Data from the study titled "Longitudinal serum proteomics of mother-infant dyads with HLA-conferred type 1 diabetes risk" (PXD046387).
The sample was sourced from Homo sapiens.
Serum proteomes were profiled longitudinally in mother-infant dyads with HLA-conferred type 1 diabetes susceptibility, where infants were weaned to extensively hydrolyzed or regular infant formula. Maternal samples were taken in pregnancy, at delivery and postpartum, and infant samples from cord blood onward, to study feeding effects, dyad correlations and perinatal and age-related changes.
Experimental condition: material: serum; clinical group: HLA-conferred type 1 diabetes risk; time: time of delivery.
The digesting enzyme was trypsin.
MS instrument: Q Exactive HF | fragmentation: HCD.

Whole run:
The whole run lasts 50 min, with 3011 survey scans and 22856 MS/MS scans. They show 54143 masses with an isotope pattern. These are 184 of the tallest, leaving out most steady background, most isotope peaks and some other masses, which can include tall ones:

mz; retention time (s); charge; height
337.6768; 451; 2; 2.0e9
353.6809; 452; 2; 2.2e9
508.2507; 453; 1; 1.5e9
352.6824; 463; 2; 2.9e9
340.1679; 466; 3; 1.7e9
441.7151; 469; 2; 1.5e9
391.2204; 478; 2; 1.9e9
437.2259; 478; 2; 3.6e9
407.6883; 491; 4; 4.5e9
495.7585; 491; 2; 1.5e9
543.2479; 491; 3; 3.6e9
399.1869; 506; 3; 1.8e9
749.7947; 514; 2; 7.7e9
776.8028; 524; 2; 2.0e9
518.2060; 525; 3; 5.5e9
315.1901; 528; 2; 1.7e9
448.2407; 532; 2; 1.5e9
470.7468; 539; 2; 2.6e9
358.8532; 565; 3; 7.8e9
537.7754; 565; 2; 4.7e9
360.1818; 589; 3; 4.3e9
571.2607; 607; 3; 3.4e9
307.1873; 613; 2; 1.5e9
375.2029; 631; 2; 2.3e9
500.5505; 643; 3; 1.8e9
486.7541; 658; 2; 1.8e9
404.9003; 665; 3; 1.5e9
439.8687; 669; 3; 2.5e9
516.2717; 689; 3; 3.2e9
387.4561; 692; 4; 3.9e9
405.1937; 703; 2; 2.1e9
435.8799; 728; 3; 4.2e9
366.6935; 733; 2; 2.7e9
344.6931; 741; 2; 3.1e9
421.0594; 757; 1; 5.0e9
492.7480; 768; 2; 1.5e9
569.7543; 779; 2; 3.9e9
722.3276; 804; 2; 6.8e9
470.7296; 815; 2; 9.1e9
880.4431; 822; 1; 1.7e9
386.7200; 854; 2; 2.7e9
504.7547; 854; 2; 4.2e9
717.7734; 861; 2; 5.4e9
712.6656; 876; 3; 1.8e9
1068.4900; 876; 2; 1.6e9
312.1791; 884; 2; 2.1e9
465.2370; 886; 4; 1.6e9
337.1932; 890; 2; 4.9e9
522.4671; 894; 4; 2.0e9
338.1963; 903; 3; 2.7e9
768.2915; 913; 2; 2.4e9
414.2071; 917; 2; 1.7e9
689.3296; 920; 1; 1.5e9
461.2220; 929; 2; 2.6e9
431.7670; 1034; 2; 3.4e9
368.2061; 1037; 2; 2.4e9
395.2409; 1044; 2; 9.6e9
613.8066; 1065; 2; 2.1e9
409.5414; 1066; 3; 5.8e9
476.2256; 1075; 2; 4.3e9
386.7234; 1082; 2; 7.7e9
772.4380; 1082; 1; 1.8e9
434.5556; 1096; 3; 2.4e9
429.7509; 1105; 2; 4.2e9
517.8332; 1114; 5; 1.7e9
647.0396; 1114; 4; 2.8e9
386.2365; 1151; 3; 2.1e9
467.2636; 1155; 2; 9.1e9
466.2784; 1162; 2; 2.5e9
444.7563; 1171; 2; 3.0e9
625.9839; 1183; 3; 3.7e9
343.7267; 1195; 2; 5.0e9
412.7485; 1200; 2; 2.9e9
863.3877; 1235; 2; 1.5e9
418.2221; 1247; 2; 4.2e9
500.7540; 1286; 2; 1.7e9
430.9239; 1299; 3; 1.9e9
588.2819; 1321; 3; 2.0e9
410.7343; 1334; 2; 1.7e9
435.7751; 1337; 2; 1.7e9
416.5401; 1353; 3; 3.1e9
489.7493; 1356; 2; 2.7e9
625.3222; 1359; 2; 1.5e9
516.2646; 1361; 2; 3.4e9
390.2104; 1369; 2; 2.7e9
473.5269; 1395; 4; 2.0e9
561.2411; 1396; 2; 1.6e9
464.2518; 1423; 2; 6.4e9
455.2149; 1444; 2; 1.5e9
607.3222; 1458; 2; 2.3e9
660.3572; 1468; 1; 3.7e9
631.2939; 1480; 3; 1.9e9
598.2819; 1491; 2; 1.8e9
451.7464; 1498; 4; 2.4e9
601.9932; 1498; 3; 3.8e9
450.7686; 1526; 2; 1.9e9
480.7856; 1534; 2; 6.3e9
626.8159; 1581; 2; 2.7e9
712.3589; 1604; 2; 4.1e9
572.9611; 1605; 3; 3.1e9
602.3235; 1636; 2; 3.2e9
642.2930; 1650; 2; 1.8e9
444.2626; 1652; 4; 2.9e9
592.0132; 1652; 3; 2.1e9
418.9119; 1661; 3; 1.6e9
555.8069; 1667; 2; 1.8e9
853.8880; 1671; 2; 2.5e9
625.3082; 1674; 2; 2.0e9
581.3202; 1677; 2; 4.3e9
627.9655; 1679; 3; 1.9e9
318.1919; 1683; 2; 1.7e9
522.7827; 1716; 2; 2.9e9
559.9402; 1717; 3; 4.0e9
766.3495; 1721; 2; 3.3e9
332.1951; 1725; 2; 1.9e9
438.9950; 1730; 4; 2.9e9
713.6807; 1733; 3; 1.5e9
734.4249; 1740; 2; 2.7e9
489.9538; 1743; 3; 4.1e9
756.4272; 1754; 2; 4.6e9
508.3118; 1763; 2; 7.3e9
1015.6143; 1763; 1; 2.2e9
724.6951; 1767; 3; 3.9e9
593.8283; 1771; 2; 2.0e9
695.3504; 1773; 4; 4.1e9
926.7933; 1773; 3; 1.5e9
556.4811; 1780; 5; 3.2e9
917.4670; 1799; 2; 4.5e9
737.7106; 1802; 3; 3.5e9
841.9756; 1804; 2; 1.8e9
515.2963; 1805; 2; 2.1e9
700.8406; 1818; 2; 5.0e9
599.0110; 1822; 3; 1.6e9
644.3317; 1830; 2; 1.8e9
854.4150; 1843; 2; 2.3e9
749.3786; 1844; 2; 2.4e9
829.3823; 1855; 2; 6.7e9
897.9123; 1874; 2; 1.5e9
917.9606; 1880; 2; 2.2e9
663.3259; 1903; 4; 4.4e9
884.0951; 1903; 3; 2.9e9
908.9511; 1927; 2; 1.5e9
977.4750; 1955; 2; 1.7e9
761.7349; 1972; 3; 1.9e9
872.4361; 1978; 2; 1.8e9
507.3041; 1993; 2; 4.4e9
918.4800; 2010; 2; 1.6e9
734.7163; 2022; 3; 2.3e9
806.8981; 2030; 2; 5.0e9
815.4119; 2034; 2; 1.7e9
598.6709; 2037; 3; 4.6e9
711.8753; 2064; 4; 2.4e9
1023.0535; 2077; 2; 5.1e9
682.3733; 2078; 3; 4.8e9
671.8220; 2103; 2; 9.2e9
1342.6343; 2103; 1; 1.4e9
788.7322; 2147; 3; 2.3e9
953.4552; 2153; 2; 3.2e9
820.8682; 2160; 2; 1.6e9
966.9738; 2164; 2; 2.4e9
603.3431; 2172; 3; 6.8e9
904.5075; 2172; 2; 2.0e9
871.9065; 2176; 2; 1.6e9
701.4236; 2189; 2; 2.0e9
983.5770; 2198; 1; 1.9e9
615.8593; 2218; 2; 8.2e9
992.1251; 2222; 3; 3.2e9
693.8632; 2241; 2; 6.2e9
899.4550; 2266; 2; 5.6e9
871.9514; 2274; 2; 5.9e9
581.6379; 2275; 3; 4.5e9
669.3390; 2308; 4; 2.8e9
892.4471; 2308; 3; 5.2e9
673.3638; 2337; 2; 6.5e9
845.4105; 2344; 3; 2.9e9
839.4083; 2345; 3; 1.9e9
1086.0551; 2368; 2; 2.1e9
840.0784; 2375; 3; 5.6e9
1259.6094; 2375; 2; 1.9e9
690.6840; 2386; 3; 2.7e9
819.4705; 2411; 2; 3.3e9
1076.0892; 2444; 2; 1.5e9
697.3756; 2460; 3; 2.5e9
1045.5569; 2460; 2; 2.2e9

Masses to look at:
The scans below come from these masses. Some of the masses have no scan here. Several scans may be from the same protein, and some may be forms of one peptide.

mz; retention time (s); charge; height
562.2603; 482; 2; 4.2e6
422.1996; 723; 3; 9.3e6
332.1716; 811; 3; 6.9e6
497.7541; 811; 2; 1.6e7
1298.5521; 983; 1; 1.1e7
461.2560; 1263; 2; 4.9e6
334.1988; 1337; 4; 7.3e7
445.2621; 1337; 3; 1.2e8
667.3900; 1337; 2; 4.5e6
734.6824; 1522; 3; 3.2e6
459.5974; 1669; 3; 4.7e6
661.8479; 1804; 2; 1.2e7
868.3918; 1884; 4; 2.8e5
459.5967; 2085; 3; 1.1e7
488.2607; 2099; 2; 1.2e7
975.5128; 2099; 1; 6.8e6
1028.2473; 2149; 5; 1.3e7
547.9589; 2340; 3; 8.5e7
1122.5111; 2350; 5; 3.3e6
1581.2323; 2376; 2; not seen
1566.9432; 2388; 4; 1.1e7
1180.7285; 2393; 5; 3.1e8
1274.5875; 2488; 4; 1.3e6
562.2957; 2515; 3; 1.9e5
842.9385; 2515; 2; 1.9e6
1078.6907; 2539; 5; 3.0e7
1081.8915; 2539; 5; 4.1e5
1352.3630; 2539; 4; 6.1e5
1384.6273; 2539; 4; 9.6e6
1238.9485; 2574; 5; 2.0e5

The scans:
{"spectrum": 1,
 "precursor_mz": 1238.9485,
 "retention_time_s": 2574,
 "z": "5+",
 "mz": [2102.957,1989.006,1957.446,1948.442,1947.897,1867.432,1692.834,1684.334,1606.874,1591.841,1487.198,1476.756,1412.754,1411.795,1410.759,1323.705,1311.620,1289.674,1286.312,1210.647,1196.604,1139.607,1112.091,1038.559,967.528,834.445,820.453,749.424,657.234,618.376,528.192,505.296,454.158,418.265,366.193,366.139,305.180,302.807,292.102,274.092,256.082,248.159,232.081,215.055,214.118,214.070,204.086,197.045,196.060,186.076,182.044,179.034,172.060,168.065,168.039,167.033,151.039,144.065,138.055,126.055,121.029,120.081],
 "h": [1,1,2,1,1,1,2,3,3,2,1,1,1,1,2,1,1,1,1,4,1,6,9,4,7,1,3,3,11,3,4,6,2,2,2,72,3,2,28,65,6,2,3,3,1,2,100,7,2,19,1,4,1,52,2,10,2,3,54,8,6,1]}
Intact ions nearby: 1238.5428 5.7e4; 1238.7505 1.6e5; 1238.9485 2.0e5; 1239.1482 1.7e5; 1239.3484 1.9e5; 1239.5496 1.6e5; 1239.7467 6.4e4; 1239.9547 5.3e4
Ions assigned: 248.16 (y(2) +TK); 305.18 (y(3) +G); 418.27 (y(4) +L); 505.30 (y(5) +S); 618.38 (y(6) +L); 749.42 (y(7) +M); 820.45 (y(8) +A); 967.53 (y(9) +F); 1038.56 (y(10) +A); 1139.61 (y(11) +T); 1210.65 (y(12) +A); 1410.76 (y(14) +SI); 1606.87 (y(16) +PV); 138.06 (oxonium HexNAc fragment); 144.07 (oxonium HexNAc fragment); 168.07 (oxonium HexNAc-2H2O); 186.08 (oxonium HexNAc-H2O); 204.09 (oxonium HexNAc); 274.09 (oxonium NeuAc-H2O); 292.10 (oxonium NeuAc); 366.14 (oxonium HexHexNAc); 528.19 (oxonium Hex2HexNAc); 657.23 (oxonium HexHexNAcNeuAc); 1196.60 (Y2^3); 1692.83 (Y1^2); 120.08 (imm(F))
Call: QLAHQSNSTNIFFSPVSIATAFAMLSLGTK with an N-glycan of about 3009 Da, composition not settled (probable, 90%)
Protein: Alpha-1-antitrypsin (SERPINA1, P01009)

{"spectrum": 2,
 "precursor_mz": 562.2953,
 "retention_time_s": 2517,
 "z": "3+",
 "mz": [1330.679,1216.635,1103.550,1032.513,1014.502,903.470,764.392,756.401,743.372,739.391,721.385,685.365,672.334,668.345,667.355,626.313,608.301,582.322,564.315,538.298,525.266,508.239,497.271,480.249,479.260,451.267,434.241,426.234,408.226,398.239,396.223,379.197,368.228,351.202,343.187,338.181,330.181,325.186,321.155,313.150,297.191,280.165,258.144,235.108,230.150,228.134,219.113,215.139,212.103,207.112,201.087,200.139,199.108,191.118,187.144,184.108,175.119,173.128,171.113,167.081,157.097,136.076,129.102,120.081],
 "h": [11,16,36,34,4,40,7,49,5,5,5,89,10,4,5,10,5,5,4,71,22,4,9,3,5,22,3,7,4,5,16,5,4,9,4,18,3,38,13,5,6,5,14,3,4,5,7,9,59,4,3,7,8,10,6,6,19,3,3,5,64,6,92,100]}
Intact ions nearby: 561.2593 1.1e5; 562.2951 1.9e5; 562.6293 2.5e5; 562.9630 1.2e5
Ions assigned: 175.12 (y(1) +R); 338.18 (y(2) +Y); 451.27 (y(3) +L); 538.30 (y(4) +S); 685.37 (y(5) +F); 343.19 (y(5)^2); 756.40 (y(6) +A); 903.47 (y(7) +F); 1032.51 (y(8) +E); 1103.55 (y(9) +A); 1216.64 (y(10) +L); 1330.68 (y(11) +N); 157.10 (b(1) +(carb)-I); 258.14 (b(2) +T); 582.32 (b(5) +PNL); 321.16 (y(2)-17); 434.24 (y(3)-17); 667.36 (y(5)-18); 668.35 (y(5)-17); 1014.50 (y(8)-18); 564.32 (b(5)-18); 764.39 (b(7)-18); 129.10 (a(1)); 230.15 (a(2)); 171.11 (internal-TP-28); 184.11 (internal-PN-28); 191.12 (internal-FA-28); 199.11 (internal-TP); 200.14 (internal-NL-28); 201.09 (internal-AE); 207.11 (internal-FS-28); 212.10 (internal-PN); 219.11 (internal-FA); 228.13 (internal-NL); 235.11 (internal-FS); 313.15 (internal-TPN); 325.19 (internal-PNL); 396.22 (internal-PNLA); 426.23 (internal-TPNL); 525.27 (internal-PNLAE); 672.33 (internal-PNLAEF); 120.08 (imm(F)); 136.08 (imm(Y))
Call: (carb)-ITPNLAEFAFSLYR (probable, 85%)
Protein: Alpha-1-antitrypsin (SERPINA1, P01009)

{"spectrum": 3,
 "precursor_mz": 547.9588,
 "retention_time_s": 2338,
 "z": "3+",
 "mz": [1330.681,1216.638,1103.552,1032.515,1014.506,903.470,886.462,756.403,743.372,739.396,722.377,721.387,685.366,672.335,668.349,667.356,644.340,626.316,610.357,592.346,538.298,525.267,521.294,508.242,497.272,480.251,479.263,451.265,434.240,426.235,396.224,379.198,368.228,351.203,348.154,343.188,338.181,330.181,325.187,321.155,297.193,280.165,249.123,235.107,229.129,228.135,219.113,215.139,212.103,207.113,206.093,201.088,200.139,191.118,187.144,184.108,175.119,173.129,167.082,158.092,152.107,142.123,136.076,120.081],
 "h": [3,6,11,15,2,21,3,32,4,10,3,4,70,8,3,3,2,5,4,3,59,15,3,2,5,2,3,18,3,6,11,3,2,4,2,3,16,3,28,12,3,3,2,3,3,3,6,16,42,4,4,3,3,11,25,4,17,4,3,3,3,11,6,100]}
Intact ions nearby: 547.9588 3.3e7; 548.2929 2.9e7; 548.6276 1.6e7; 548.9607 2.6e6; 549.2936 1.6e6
Compared with scan 2, the neutral mass is about 43.01 Da lighter. Shared peaks include scan 2's y(5), y(5)^2, y(6), y(7), y(8), y(9), y(10) and y(11). Moved by the same mass: that scan's b(2) to 215.14.
Ions assigned: 175.12 (y(1) +R); 338.18 (y(2) +Y); 451.27 (y(3) +L); 538.30 (y(4) +S); 685.37 (y(5) +F); 343.19 (y(5)^2); 756.40 (y(6) +A); 903.47 (y(7) +F); 1032.52 (y(8) +E); 1103.55 (y(9) +A); 1216.64 (y(10) +L); 1330.68 (y(11) +N); 215.14 (b(2) +IT); 426.24 (b(4) +PN); 610.36 (b(6) +LA); 739.40 (b(7) +E); 886.46 (b(8) +F); 158.09 (y(1)-17); 321.16 (y(2)-17); 434.24 (y(3)-17); 667.36 (y(5)-18); 1014.51 (y(8)-18); 592.35 (b(6)-18); 721.39 (b(7)-18); 722.38 (b(7)-17); 187.14 (a(2)); 184.11 (internal-PN-28); 191.12 (internal-FA-28); 200.14 (internal-NL-28); 201.09 (internal-AE); 207.11 (internal-FS-28); 212.10 (internal-PN); 219.11 (internal-FA); 228.14 (internal-NL); 235.11 (internal-FS); 325.19 (internal-PNL); 348.15 (internal-AEF); 396.22 (internal-PNLA); 525.27 (internal-PNLAE); 672.34 (internal-PNLAEF); 120.08 (imm(F)); 136.08 (imm(Y))
Call: ITPNLAEFAFSLYR (secure, 99%)
Protein: Alpha-1-antitrypsin (SERPINA1, P01009)

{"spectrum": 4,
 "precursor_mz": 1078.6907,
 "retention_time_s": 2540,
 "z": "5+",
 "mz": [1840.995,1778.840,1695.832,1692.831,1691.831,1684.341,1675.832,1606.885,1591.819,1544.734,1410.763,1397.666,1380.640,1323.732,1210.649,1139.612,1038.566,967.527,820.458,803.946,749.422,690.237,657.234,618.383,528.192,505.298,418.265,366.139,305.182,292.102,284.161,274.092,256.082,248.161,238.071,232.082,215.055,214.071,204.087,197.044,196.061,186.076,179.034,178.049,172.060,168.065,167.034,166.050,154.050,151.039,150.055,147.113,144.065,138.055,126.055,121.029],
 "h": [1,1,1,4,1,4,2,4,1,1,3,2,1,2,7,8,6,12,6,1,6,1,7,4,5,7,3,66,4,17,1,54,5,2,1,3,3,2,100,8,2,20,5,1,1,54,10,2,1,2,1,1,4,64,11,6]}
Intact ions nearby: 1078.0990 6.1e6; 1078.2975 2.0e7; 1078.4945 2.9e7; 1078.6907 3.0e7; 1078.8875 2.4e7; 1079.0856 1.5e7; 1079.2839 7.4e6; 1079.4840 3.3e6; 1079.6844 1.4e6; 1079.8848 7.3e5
Ions assigned: none made
Call: no reliable match

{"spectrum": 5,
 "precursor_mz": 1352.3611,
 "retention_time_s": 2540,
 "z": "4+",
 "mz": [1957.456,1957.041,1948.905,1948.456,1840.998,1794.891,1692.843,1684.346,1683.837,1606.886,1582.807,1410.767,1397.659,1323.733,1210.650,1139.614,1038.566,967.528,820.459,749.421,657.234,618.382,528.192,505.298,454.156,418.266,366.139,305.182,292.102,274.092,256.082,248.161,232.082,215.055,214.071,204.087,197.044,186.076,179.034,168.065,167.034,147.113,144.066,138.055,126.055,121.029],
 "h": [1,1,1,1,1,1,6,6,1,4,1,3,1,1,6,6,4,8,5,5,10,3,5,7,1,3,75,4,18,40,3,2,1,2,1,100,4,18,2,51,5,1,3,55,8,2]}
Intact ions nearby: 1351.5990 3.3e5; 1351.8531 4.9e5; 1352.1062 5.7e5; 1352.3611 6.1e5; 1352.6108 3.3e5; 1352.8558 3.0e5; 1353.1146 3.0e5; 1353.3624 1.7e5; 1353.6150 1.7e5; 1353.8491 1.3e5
Ions assigned: none made
Call: unknown

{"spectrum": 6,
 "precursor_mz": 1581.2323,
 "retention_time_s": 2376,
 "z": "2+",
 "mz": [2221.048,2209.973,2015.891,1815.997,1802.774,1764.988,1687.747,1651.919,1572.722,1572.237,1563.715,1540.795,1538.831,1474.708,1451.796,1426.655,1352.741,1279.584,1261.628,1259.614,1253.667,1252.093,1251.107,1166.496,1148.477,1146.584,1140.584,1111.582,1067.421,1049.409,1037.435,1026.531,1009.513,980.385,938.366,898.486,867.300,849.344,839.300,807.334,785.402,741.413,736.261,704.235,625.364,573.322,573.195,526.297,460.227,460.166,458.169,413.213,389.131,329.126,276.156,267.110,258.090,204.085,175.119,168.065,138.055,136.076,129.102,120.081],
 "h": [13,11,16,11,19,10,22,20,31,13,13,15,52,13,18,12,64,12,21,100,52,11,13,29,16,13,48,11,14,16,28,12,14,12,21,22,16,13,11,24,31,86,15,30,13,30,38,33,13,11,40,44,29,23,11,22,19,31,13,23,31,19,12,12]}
Ions assigned: 175.12 (y(1) +R); 460.23 (y(4) +NNG); 807.33 (y(7) +SME); 938.37 (y(8) +M); 1037.44 (y(9) +V); 1166.50 (y(10) +E); 1279.58 (y(11) +L); 1426.66 (y(12) +F); 1687.75 (y(14) +FN); 1802.77 (y(15) +D); 2015.89 (y(17) +NV); 2209.97 (y(19) +GH); 1009.51 (b(9)); 1146.58 (b(10) +H); 1474.71 (b(13) +NVD); 1148.48 (y(10)-18); 1572.24 (precursor-18^2); 1572.72 (precursor-17^2); 120.08 (imm(F)); 136.08 (imm(Y))
Call: FPLYNLGFGHNVDFNFLEVMSMENNGR (secure, 99%)
Protein: Inter-alpha-trypsin inhibitor heavy chain H1 (ITIH1, P19827)

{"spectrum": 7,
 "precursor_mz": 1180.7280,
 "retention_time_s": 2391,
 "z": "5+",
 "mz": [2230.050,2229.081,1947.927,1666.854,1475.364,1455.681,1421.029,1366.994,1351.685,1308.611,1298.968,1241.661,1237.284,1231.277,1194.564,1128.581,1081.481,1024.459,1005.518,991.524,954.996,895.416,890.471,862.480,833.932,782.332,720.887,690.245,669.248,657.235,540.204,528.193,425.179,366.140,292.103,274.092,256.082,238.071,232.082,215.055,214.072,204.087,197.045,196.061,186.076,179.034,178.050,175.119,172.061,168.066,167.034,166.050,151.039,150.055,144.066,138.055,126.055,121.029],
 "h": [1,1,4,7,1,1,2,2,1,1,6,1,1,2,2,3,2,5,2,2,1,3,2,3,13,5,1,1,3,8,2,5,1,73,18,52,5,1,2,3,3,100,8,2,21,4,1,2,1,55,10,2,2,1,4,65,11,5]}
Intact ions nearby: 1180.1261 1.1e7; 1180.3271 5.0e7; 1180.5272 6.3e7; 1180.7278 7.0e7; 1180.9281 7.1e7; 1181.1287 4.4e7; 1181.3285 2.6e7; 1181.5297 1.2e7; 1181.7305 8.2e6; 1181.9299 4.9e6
Ions assigned: 175.12 (y(1) +R); 862.48 (y(7)); 991.52 (y(8) +E); 1128.58 (y(9) +H); 1241.66 (y(10) +I); 720.89 (y(12)^2 +AQ); 1666.85 (y(14) +PE); 833.93 (y(14)^2); 890.47 (y(15)^2 +I); 955.00 (y(16)^2 +E); 1005.52 (y(17)^2 +T); 425.18 (b(4)); 540.20 (b(5) +D); 669.25 (b(6) +E); 782.33 (b(7) +I); 895.42 (b(8) +L); 1024.46 (b(9) +E); 1081.48 (b(10) +G); 1194.56 (b(11) +L); 1308.61 (b(12) +N); 1455.68 (b(13) +F); 138.06 (oxonium HexNAc fragment); 144.07 (oxonium HexNAc fragment); 168.07 (oxonium HexNAc-2H2O); 186.08 (oxonium HexNAc-H2O); 204.09 (oxonium HexNAc); 274.09 (oxonium NeuAc-H2O); 292.10 (oxonium NeuAc); 366.14 (oxonium HexHexNAc); 528.19 (oxonium Hex2HexNAc); 657.24 (oxonium HexHexNAcNeuAc); 1231.28 (Y0^3); 1298.97 (Y1^3)
Call: ADTHDEILEGLNFNLTEIPEAQIHEGFQELLR with an N-glycan of about 2206 Da, composition not settled, taking the precursor as the M+2 isotope peak (probable, 90%)
Protein: Alpha-1-antitrypsin (SERPINA1, P01009)

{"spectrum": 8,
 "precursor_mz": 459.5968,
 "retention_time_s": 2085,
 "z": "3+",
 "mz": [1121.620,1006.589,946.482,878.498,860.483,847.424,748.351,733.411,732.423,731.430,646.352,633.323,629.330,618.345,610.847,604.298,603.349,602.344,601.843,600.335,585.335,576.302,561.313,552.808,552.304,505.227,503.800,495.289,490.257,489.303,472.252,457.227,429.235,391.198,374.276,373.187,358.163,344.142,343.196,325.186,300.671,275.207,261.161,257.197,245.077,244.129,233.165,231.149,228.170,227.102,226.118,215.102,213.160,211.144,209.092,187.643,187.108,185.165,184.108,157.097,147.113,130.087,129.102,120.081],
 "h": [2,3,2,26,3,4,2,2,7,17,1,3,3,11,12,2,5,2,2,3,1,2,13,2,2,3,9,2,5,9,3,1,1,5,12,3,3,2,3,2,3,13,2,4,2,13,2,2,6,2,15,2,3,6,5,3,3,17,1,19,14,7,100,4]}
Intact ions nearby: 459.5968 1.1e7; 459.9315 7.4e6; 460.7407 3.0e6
Ions assigned: 147.11 (y(1) +K); 275.21 (y(2) +K); 374.28 (y(3) +V); 187.64 (y(3)^2); 489.30 (y(4) +D); 618.35 (y(5) +E); 731.43 (y(6) +L); 878.50 (y(7) +F); 1006.59 (y(8) +K); 503.80 (y(8)^2); 1121.62 (y(9) +D); 561.31 (y(9)^2); 610.85 (y(10)^2 +V); 157.10 (b(1) +(carb)-L); 646.35 (b(5)); 130.09 (y(1)-17); 257.20 (y(2)-18); 600.34 (y(5)-18); 300.67 (y(5)-18^2); 860.48 (y(7)-18); 495.29 (y(8)-17^2); 552.30 (y(9)-18^2); 601.84 (y(10)-18^2); 629.33 (b(5)-17); 129.10 (a(1)); 228.17 (a(2)); 343.20 (a(3)); 187.11 (internal-VD-28); 215.10 (internal-VD); 233.17 (internal-FL-28); 244.13 (internal-DK); 245.08 (internal-ED); 261.16 (internal-FL); 344.14 (internal-EDV); 358.16 (internal-LED); 391.20 (internal-DKF); 457.23 (internal-LEDV); 505.23 (internal-FLED); 120.08 (imm(F)); 552.81 (y(9)-18^2 iso1); 602.34 (y(10)-18^2 iso1)
Call: (carb)-LVDKFLEDVKK (probable, 90%)
Protein: Alpha-1-antitrypsin (SERPINA1, P01009)

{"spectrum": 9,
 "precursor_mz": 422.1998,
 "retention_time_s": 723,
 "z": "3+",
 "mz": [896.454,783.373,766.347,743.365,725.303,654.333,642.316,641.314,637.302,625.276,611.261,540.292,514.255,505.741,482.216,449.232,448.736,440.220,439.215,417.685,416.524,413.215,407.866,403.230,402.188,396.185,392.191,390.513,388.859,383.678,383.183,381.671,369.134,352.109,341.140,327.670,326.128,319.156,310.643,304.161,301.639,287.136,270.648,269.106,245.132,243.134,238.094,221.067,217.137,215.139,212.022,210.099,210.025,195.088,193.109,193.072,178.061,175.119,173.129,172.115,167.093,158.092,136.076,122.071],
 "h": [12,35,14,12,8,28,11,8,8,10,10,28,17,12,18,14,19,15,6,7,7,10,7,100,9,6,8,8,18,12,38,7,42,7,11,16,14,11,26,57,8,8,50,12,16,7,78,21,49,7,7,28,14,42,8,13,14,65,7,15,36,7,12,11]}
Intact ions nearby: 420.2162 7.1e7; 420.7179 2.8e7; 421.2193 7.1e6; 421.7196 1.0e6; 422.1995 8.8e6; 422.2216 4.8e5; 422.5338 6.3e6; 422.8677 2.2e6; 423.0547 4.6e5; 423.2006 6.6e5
Ions assigned: 175.12 (y(1) +R); 304.16 (y(2) +E); 403.23 (y(3) +V); 540.29 (y(4) +H); 270.65 (y(4)^2); 654.33 (y(5) +N); 327.67 (y(5)^2); 783.37 (y(6) +E); 392.19 (y(6)^2); 896.45 (y(7) +L); 448.74 (y(7)^2); 514.26 (y(8)^2 +M); 388.86 (y(9)^3 +H); 238.09 (b(2) +(carb)-GH); 369.13 (b(3) +M); 482.22 (b(4) +L); 611.26 (b(5) +E); 725.30 (b(6) +N); 158.09 (y(1)-17); 287.14 (y(2)-17); 637.30 (y(5)-17); 319.16 (y(5)-17^2); 766.35 (y(6)-17); 383.18 (y(6)-18^2); 383.68 (y(6)-17^2); 440.22 (y(7)-17^2); 505.74 (y(8)-17^2); 210.10 (a(2)); 341.14 (a(3)); 416.52 (precursor-17^3); 215.14 (internal-LE-28); 217.14 (internal-ML-28); 243.13 (internal-LE); 245.13 (internal-ML); 269.11 (internal-HM)
Call: (carb)-GHMLENHVER (probable, 85%)
Protein: Inter-alpha-trypsin inhibitor heavy chain H1 (ITIH1, P19827)

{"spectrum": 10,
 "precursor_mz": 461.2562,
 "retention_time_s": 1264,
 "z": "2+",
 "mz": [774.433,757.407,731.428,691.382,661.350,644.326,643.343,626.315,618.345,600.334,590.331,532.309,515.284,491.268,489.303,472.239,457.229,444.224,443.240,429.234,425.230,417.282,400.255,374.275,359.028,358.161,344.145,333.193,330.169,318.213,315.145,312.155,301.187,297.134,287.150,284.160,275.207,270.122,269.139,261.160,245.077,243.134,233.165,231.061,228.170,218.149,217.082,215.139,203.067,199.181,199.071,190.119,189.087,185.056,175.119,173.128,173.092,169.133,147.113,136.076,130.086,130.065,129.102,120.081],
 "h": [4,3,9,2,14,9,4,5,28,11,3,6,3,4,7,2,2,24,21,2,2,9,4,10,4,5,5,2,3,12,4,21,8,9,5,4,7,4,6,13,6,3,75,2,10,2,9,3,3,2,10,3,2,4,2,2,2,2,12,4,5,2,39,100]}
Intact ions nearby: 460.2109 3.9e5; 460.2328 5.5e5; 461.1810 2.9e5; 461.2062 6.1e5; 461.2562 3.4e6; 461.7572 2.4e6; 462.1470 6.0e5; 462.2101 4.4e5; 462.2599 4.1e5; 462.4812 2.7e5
Ions assigned: 147.11 (y(1) +K); 318.21 (y(2) +K(carb)); 417.28 (y(3) +V); 532.31 (y(4) +D); 661.35 (y(5) +E); 774.43 (y(6) +L); 261.16 (b(2) +FL); 129.10 (y(1)-18); 130.09 (y(1)-17); 301.19 (y(2)-17); 400.26 (y(3)-17); 515.28 (y(4)-17); 643.34 (y(5)-18); 644.33 (y(5)-17); 757.41 (y(6)-17); 233.17 (a(2)); 215.14 (internal-LE-28); 217.08 (internal-ED-28); 243.13 (internal-LE); 245.08 (internal-ED); 344.15 (internal-EDV); 358.16 (internal-LED); 457.23 (internal-LEDV); 120.08 (imm(F))
Call: FLEDVK(carb)K (probable, 90%)
Protein: Alpha-1-antitrypsin (SERPINA1, P01009)

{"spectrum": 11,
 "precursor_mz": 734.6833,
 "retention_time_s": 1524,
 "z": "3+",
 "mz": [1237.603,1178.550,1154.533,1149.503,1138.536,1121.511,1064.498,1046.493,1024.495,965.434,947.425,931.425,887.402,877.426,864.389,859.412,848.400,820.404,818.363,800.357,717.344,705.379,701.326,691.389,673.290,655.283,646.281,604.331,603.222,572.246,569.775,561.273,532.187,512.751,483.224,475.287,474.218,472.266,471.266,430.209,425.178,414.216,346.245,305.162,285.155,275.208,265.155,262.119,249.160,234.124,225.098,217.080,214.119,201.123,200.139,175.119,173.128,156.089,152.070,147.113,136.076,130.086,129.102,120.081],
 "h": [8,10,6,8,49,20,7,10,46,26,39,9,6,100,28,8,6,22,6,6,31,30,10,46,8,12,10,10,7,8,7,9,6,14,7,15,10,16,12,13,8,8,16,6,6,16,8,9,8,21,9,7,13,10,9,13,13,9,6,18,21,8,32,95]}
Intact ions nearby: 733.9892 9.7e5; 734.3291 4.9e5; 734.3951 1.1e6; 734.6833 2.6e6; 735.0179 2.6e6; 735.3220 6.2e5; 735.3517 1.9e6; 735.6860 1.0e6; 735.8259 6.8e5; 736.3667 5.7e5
Ions assigned: none made
Call: none found

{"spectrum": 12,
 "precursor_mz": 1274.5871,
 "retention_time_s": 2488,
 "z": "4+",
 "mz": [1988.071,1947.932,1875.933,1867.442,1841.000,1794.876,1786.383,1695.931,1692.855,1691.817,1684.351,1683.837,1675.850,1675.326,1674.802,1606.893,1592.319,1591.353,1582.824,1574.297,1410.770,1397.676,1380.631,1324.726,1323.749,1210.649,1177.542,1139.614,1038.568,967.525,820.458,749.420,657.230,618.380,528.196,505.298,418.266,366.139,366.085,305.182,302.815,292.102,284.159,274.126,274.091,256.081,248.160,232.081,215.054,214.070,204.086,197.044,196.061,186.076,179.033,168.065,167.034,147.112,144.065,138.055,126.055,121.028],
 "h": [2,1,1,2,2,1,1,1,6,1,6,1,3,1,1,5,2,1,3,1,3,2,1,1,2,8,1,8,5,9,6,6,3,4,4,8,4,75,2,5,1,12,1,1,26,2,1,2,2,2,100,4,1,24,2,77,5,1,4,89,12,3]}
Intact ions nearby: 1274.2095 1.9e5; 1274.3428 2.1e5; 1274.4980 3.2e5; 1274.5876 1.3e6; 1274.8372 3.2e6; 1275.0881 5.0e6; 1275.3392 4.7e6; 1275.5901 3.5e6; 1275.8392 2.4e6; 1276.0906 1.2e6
Ions assigned: none made
Call: unknown

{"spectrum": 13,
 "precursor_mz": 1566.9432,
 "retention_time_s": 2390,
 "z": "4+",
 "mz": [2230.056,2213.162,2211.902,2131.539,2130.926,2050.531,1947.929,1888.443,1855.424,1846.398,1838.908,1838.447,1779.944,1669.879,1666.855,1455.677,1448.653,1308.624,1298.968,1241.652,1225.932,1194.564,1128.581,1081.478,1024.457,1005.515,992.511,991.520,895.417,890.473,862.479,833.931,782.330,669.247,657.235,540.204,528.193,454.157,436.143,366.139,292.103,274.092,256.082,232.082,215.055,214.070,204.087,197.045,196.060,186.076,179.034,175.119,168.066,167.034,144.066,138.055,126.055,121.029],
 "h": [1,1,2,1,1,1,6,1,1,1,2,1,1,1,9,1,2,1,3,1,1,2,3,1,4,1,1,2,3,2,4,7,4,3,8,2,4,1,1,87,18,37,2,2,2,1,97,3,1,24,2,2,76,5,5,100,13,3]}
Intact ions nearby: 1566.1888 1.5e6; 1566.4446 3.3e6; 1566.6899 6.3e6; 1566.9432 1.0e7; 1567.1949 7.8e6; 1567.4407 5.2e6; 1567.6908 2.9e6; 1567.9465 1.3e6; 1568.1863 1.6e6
Ions assigned: none made
Call: unidentified

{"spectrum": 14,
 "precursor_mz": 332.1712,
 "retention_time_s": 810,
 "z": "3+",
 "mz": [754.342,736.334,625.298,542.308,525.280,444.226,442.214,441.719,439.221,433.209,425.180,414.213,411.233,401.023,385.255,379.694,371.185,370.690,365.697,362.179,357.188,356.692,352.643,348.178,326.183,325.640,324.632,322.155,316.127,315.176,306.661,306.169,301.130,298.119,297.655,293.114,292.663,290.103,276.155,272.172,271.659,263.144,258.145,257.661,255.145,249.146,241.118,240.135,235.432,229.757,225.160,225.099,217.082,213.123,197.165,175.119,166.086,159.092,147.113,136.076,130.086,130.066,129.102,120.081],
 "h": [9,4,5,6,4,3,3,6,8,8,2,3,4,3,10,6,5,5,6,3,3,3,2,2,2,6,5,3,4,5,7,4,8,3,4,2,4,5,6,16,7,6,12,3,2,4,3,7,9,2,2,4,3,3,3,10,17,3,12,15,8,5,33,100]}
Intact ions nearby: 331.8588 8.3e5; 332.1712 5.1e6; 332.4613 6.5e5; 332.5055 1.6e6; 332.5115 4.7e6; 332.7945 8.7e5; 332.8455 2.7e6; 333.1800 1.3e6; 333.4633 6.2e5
Ions assigned: 166.09 (y(1) +F); 542.31 (b(4)); 271.66 (b(4)^2); 315.18 (b(5)^2 +S); 379.69 (b(6)^2 +E); 225.16 (b(2)-17); 525.28 (b(4)-17); 263.14 (b(4)-17^2); 306.17 (b(5)-18^2); 306.66 (b(5)-17^2); 370.69 (b(6)-18^2); 371.19 (b(6)-17^2); 217.08 (internal-SE); 225.10 (internal-HS); 301.13 (internal-YH); 414.21 (internal-LYH); 425.18 (internal-HSEA); 120.08 (imm(F)); 136.08 (imm(Y))
Call: KLYHSEAF (probable, 95%)
Protein: Alpha-1-antitrypsin (SERPINA1, P01009)

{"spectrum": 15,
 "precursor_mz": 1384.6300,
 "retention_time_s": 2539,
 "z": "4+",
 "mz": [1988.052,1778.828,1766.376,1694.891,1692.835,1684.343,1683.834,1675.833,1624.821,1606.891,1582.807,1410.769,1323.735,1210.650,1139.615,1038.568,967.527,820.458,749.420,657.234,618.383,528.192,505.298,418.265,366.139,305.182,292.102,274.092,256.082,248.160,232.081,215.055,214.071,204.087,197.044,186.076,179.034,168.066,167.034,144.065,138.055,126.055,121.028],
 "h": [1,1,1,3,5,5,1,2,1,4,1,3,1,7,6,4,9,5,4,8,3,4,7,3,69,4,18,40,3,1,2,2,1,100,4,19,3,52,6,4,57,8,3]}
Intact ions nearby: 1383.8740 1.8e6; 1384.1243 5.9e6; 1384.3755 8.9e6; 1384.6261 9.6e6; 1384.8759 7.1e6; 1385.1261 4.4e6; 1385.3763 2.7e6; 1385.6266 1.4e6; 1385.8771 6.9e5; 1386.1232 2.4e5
Ions assigned: none made
Call: none found

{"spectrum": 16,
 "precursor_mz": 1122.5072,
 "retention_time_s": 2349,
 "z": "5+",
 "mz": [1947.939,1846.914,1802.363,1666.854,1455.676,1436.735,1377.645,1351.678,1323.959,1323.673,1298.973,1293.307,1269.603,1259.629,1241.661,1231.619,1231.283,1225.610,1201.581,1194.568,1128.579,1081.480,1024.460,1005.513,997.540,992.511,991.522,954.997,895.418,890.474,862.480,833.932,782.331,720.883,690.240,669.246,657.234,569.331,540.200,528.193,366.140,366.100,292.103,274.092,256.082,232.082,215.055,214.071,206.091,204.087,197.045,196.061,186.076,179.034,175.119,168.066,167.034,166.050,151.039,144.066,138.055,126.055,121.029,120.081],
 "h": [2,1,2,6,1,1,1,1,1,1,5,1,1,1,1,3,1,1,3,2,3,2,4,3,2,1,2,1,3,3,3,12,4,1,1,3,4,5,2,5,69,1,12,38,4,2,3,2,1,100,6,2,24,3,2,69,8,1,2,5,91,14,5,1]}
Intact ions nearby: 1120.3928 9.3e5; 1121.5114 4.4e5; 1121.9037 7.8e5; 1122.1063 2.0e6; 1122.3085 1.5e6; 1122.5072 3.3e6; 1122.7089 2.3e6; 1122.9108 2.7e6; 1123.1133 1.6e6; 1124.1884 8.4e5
Ions assigned: 175.12 (y(1) +R); 862.48 (y(7)); 991.52 (y(8) +E); 1128.58 (y(9) +H); 1241.66 (y(10) +I); 720.88 (y(12)^2 +AQ); 1666.85 (y(14) +PE); 833.93 (y(14)^2); 890.47 (y(15)^2 +I); 955.00 (y(16)^2 +E); 1005.51 (y(17)^2 +T); 540.20 (b(5)); 669.25 (b(6) +E); 782.33 (b(7) +I); 895.42 (b(8) +L); 1024.46 (b(9) +E); 1081.48 (b(10) +G); 1194.57 (b(11) +L); 1455.68 (b(13) +NF); 138.06 (oxonium HexNAc fragment); 144.07 (oxonium HexNAc fragment); 168.07 (oxonium HexNAc-2H2O); 186.08 (oxonium HexNAc-H2O); 204.09 (oxonium HexNAc); 366.14 (oxonium HexHexNAc); 528.19 (oxonium Hex2HexNAc); 1231.28 (Y0^3); 1298.97 (Y1^3); 120.08 (imm(F)); 1231.62 (Y0^3 iso1)
Call: ADTHDEILEGLNFNLTEIPEAQIHEGFQELLR, glycosylated (about 1915 Da of glycan, composition uncertain), taking the precursor as the M+2 isotope peak (probable, 90%)
Protein: Alpha-1-antitrypsin (SERPINA1, P01009)

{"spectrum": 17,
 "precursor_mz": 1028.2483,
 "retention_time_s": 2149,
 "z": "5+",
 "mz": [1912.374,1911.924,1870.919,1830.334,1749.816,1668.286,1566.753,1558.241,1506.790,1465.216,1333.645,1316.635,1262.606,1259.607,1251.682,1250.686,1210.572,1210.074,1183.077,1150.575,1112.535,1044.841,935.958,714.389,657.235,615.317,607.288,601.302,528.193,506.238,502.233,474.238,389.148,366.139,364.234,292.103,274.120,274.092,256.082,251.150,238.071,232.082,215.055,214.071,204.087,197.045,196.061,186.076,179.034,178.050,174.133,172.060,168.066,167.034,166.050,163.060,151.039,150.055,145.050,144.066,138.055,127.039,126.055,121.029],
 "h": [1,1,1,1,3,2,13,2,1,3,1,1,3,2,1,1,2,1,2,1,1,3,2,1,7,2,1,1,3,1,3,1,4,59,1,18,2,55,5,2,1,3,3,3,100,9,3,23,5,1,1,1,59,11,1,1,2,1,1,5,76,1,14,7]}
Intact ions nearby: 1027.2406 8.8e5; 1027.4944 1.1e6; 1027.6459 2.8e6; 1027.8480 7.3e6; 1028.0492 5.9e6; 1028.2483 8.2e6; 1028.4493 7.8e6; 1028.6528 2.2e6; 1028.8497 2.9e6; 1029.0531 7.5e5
Ions assigned: 506.24 (y(4)); 607.29 (y(5) +T); 274.12 (b(2) +IC(cam)); 389.15 (b(3) +D); 502.23 (b(4) +L); 615.32 (b(5) +L); 714.39 (b(6) +V); 1150.58 (b(10)); 1870.92 (b(16)); 935.96 (b(16)^2); 1112.54 (y(10)-18); 1259.61 (y(11)-18); 474.24 (a(4)); 138.06 (oxonium HexNAc fragment); 144.07 (oxonium HexNAc fragment); 168.07 (oxonium HexNAc-2H2O); 186.08 (oxonium HexNAc-H2O); 204.09 (oxonium HexNAc); 274.09 (oxonium NeuAc-H2O); 292.10 (oxonium NeuAc); 366.14 (oxonium HexHexNAc); 528.19 (oxonium Hex2HexNAc); 657.24 (oxonium HexHexNAcNeuAc); 1044.84 (Y1^3); 1465.22 (Y0^2); 1566.75 (Y1^2); 1668.29 (Y2^2); 1830.33 (Y4^2)
Call: IC(cam)DLLVANNHFAHFFAPQNLTNMNK carrying about 2206 Da of N-glycan of unsettled composition, taking the precursor as the M+2 isotope peak (probable, 90%)
Protein: Inter-alpha-trypsin inhibitor heavy chain H1 (ITIH1, P19827)

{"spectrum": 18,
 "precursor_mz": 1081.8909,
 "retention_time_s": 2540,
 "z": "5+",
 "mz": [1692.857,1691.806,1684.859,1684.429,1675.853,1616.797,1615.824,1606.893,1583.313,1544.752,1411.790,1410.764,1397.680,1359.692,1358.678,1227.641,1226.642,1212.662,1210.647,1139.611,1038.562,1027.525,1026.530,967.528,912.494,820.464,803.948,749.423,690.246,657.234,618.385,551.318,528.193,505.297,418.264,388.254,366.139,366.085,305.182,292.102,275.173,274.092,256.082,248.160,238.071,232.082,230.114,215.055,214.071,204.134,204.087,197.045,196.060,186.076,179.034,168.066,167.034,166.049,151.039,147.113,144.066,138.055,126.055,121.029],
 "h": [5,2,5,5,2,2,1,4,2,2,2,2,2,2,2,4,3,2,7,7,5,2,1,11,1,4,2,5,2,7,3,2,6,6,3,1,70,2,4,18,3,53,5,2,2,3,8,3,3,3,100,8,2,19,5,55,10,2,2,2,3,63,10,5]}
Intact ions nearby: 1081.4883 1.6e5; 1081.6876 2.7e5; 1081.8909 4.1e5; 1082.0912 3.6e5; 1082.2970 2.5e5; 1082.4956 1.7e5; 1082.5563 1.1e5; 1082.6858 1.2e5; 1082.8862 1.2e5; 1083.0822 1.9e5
Ions assigned: none made
Call: none found

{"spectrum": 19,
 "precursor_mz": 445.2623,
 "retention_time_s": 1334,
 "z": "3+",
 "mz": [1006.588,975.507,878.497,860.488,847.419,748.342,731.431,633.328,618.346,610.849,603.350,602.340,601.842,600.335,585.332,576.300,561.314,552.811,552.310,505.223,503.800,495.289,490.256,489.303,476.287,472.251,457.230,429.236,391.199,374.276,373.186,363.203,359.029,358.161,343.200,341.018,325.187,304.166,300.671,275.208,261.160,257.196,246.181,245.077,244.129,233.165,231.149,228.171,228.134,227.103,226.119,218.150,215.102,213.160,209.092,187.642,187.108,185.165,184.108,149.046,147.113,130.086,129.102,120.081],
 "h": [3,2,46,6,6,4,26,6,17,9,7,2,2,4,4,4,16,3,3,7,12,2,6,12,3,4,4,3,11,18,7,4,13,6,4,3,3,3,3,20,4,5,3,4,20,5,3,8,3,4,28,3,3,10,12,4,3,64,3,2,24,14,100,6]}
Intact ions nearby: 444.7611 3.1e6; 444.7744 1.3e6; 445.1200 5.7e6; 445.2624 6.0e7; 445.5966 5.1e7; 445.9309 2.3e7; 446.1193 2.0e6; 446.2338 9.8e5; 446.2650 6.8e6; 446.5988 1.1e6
Compared with scan 8, the neutral mass is about 43.00 Da lighter. Recurring here: that scan's y(4), y(5), y(6), y(7), y(8), y(8)^2, y(9)^2 and y(10)^2. Shifted by that mass: that scan's b(5) to 603.35.
Ions assigned: 147.11 (y(1) +K); 275.21 (y(2) +K); 374.28 (y(3) +V); 187.64 (y(3)^2); 489.30 (y(4) +D); 618.35 (y(5) +E); 731.43 (y(6) +L); 878.50 (y(7) +F); 1006.59 (y(8) +K); 503.80 (y(8)^2); 561.31 (y(9)^2 +D); 610.85 (y(10)^2 +V); 213.16 (b(2) +LV); 603.35 (b(5) +DKF); 129.10 (y(1)-18); 130.09 (y(1)-17); 257.20 (y(2)-18); 600.34 (y(5)-18); 300.67 (y(5)-18^2); 860.49 (y(7)-18); 495.29 (y(8)-17^2); 552.31 (y(9)-18^2); 601.84 (y(10)-18^2); 602.34 (y(10)-17^2); 185.17 (a(2)); 187.11 (internal-VD-28); 215.10 (internal-VD); 228.17 (internal-VK); 233.17 (internal-FL-28); 244.13 (internal-DK); 245.08 (internal-ED); 261.16 (internal-FL); 343.20 (internal-VDK); 358.16 (internal-LED); 391.20 (internal-DKF); 457.23 (internal-LEDV); 120.08 (imm(F)); 552.81 (y(9)-18^2 iso1)
Call: LVDKFLEDVKK (secure, 99%)
Protein: Alpha-1-antitrypsin (SERPINA1, P01009)

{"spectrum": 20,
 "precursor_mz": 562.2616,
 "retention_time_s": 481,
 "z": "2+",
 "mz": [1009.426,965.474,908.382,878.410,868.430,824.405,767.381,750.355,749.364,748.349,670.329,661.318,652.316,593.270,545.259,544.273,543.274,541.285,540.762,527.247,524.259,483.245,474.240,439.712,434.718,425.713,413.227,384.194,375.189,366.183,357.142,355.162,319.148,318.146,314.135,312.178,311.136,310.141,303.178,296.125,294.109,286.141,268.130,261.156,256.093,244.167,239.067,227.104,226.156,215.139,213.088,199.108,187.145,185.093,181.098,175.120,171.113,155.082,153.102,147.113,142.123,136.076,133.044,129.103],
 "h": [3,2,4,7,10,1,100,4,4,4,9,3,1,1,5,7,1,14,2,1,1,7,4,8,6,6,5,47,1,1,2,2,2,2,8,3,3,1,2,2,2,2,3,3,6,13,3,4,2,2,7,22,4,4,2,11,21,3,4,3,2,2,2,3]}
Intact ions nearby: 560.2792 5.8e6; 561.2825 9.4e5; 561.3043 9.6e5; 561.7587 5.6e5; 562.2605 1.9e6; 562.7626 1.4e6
Ions assigned: 175.12 (y(1) +R); 312.18 (y(2) +H); 413.23 (y(3) +T); 541.29 (y(4) +Q); 670.33 (y(5) +E); 767.38 (y(6) +P); 384.19 (y(6)^2); 868.43 (y(7) +T); 434.72 (y(7)^2); 965.47 (y(8) +P); 483.25 (y(8)^2); 256.09 (b(2) +(carb)-DP); 357.14 (b(3) +T); 524.26 (y(4)-17); 652.32 (y(5)-18); 749.36 (y(6)-18); 750.36 (y(6)-17); 375.19 (y(6)-18^2); 425.71 (y(7)-18^2); 474.24 (y(8)-18^2); 171.11 (internal-PT-28); 181.10 (internal-PT-18); 199.11 (internal-PT); 227.10 (internal-PE); 355.16 (internal-PEQ); 593.27 (internal-PEQTH)
Call: (carb)-DPTPEQTHR (probable, 90%)
Protein: Alpha-2-antiplasmin (SERPINF2, P08697)

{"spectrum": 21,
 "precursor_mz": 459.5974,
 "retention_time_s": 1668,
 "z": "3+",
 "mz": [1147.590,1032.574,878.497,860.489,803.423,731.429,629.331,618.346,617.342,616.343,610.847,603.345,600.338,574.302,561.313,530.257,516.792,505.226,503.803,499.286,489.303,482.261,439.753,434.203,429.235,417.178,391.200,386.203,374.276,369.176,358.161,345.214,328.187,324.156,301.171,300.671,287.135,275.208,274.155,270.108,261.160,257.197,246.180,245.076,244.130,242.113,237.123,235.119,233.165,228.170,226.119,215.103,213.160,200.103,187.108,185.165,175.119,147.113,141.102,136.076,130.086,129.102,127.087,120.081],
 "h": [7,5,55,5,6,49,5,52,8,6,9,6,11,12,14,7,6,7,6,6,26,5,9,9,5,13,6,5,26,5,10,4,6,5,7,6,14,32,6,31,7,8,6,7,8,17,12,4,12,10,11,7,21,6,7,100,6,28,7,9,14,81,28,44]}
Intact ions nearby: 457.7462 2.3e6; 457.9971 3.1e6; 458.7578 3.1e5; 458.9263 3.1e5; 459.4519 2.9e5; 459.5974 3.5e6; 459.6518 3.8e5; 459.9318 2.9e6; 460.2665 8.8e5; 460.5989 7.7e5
The same precursor as scan 8, but 7 min earlier. Recurring here: that scan's y(3), y(4), y(5), y(6), y(7), y(8)^2, y(9)^2 and y(10)^2.
Ions assigned: 147.11 (y(1) +K); 275.21 (y(2) +K); 374.28 (y(3) +V); 489.30 (y(4) +D); 618.35 (y(5) +E); 731.43 (y(6) +L); 878.50 (y(7) +F); 439.75 (y(7)^2); 503.80 (y(8)^2 +K); 561.31 (y(9)^2 +D); 610.85 (y(10)^2 +V); 499.29 (b(4)); 130.09 (y(1)-17); 257.20 (y(2)-18); 600.34 (y(5)-18); 300.67 (y(5)-18^2); 860.49 (y(7)-18); 482.26 (b(4)-17); 629.33 (b(5)-17); 129.10 (a(1)); 228.17 (a(2)); 187.11 (internal-VD-28); 215.10 (internal-VD); 233.17 (internal-FL-28); 244.13 (internal-DK); 245.08 (internal-ED); 261.16 (internal-FL); 358.16 (internal-LED); 391.20 (internal-DKF); 505.23 (internal-FLED); 120.08 (imm(F))
Call: (carb)-LVDKFLEDVKK (probable, 90%)
Protein: Alpha-1-antitrypsin (SERPINA1, P01009)

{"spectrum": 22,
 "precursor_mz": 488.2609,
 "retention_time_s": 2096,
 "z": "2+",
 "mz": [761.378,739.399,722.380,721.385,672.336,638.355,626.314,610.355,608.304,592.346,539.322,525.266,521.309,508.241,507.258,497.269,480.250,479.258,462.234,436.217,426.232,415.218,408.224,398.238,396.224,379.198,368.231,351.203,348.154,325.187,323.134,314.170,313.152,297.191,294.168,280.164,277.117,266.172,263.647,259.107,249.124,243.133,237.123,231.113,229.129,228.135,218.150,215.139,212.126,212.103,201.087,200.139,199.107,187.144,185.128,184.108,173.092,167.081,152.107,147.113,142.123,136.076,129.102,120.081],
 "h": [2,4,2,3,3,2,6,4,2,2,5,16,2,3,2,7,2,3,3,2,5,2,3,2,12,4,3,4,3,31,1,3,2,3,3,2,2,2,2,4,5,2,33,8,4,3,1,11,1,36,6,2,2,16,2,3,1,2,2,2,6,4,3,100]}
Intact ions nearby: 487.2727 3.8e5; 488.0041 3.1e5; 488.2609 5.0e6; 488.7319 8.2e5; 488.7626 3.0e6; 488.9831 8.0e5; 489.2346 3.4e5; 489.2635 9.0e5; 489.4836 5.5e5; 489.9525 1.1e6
Compared with scan 3, this peptide measures about 666.35 Da lighter. Recurring here: that scan's b(2), b(4), b(6) and b(7). Shifted by that mass: that scan's y(7) to 237.12 (y(2) here).
Ions assigned: 237.12 (y(2) +FA); 761.38 (y(7)); 215.14 (b(2) +IT); 426.23 (b(4) +PN); 539.32 (b(5) +L); 610.36 (b(6) +A); 739.40 (b(7) +E); 348.15 (y(3)-18); 408.22 (b(4)-18); 521.31 (b(5)-18); 592.35 (b(6)-18); 721.39 (b(7)-18); 187.14 (a(2)); 398.24 (a(4)); 479.26 (precursor-18^2); 173.09 (internal-AE-28); 184.11 (internal-PN-28); 185.13 (internal-LA); 199.11 (internal-TP); 200.14 (internal-NL-28); 201.09 (internal-AE); 212.10 (internal-PN); 228.14 (internal-NL); 249.12 (internal-EF-28); 259.11 (internal-EF-18); 277.12 (internal-EF); 313.15 (internal-TPN); 314.17 (internal-LAE); 325.19 (internal-PNL); 396.22 (internal-PNLA); 525.27 (internal-PNLAE); 672.34 (internal-PNLAEF); 120.08 (imm(F))
Call: ITPNLAEFA (secure, 98%)
Protein: Alpha-1-antitrypsin (SERPINA1, P01009)

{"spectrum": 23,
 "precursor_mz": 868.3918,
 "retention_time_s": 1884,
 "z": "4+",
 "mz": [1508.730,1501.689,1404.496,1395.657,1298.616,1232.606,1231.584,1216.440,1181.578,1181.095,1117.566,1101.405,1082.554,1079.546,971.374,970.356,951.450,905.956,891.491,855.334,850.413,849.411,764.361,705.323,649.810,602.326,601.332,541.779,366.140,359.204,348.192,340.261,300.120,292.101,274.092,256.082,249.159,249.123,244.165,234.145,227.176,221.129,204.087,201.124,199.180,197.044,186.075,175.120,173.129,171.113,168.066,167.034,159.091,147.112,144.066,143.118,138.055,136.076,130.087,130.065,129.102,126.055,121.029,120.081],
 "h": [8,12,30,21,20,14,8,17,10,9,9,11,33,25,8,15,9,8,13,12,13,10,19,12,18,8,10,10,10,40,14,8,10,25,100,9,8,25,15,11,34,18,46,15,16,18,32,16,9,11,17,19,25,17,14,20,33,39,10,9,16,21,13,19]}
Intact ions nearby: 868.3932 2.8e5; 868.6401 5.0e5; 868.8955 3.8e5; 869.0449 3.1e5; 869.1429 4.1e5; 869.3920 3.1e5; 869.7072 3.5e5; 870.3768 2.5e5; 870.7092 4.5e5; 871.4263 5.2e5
Ions assigned: none made
Call: unidentified

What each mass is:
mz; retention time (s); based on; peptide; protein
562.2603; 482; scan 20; (carb)-DPTPEQTHR; SERPINF2
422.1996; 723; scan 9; (carb)-GHMLENHVER; ITIH1
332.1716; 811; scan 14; KLYHSEAF; SERPINA1
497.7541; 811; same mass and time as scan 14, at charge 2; KLYHSEAF; SERPINA1
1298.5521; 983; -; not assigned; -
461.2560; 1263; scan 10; FLEDVK(carb)K; SERPINA1
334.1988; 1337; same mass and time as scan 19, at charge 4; LVDKFLEDVKK; SERPINA1
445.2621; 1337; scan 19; LVDKFLEDVKK; SERPINA1
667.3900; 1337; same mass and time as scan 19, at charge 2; LVDKFLEDVKK; SERPINA1
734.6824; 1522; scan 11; not assigned; -
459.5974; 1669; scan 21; (carb)-LVDKFLEDVKK; SERPINA1
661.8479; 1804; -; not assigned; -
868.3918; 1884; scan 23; not assigned; -
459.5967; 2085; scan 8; (carb)-LVDKFLEDVKK; SERPINA1
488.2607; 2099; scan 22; ITPNLAEFA; SERPINA1
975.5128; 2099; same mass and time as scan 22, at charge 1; ITPNLAEFA; SERPINA1
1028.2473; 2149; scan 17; IC(cam)DLLVANNHFAHFFAPQNLTNMNK carrying about 2206 Da of N-glycan of unsettled composition, taking the precursor as the M+2 isotope peak; ITIH1
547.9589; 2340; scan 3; ITPNLAEFAFSLYR; SERPINA1
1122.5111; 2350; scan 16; ADTHDEILEGLNFNLTEIPEAQIHEGFQELLR with an N-glycan of about 1915 Da, composition not settled, taking the precursor as the M+2 isotope peak; SERPINA1
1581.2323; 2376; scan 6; FPLYNLGFGHNVDFNFLEVMSMENNGR; ITIH1
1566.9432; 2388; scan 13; not assigned; -
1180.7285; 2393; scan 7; ADTHDEILEGLNFNLTEIPEAQIHEGFQELLR plus an N-glycan near 2206 Da; its composition is open, taking the precursor as the M+2 isotope peak; SERPINA1
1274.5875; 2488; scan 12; not assigned; -
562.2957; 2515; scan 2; (carb)-ITPNLAEFAFSLYR; SERPINA1
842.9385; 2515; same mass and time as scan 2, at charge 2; (carb)-ITPNLAEFAFSLYR; SERPINA1
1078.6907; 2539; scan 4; not assigned; -
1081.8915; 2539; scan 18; not assigned; -
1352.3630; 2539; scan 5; not assigned; -
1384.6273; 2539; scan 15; not assigned; -
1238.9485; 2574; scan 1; QLAHQSNSTNIFFSPVSIATAFAMLSLGTK, glycosylated (about 3009 Da of glycan, composition uncertain); SERPINA1

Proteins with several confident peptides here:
- Scans 1, 2, 3, 7, 8, 10, 14, 16, 19, 21 and 22: 7 peptides of Alpha-1-antitrypsin (SERPINA1, P01009). These scans cover residues 50-125 and 150-167 of its 418 residues.
- Scans 6, 9 and 17: 3 peptides of Inter-alpha-trypsin inhibitor heavy chain H1 (ITIH1, P19827). These scans cover residues 267-291, 428-454 and 555-564 of its 911 residues.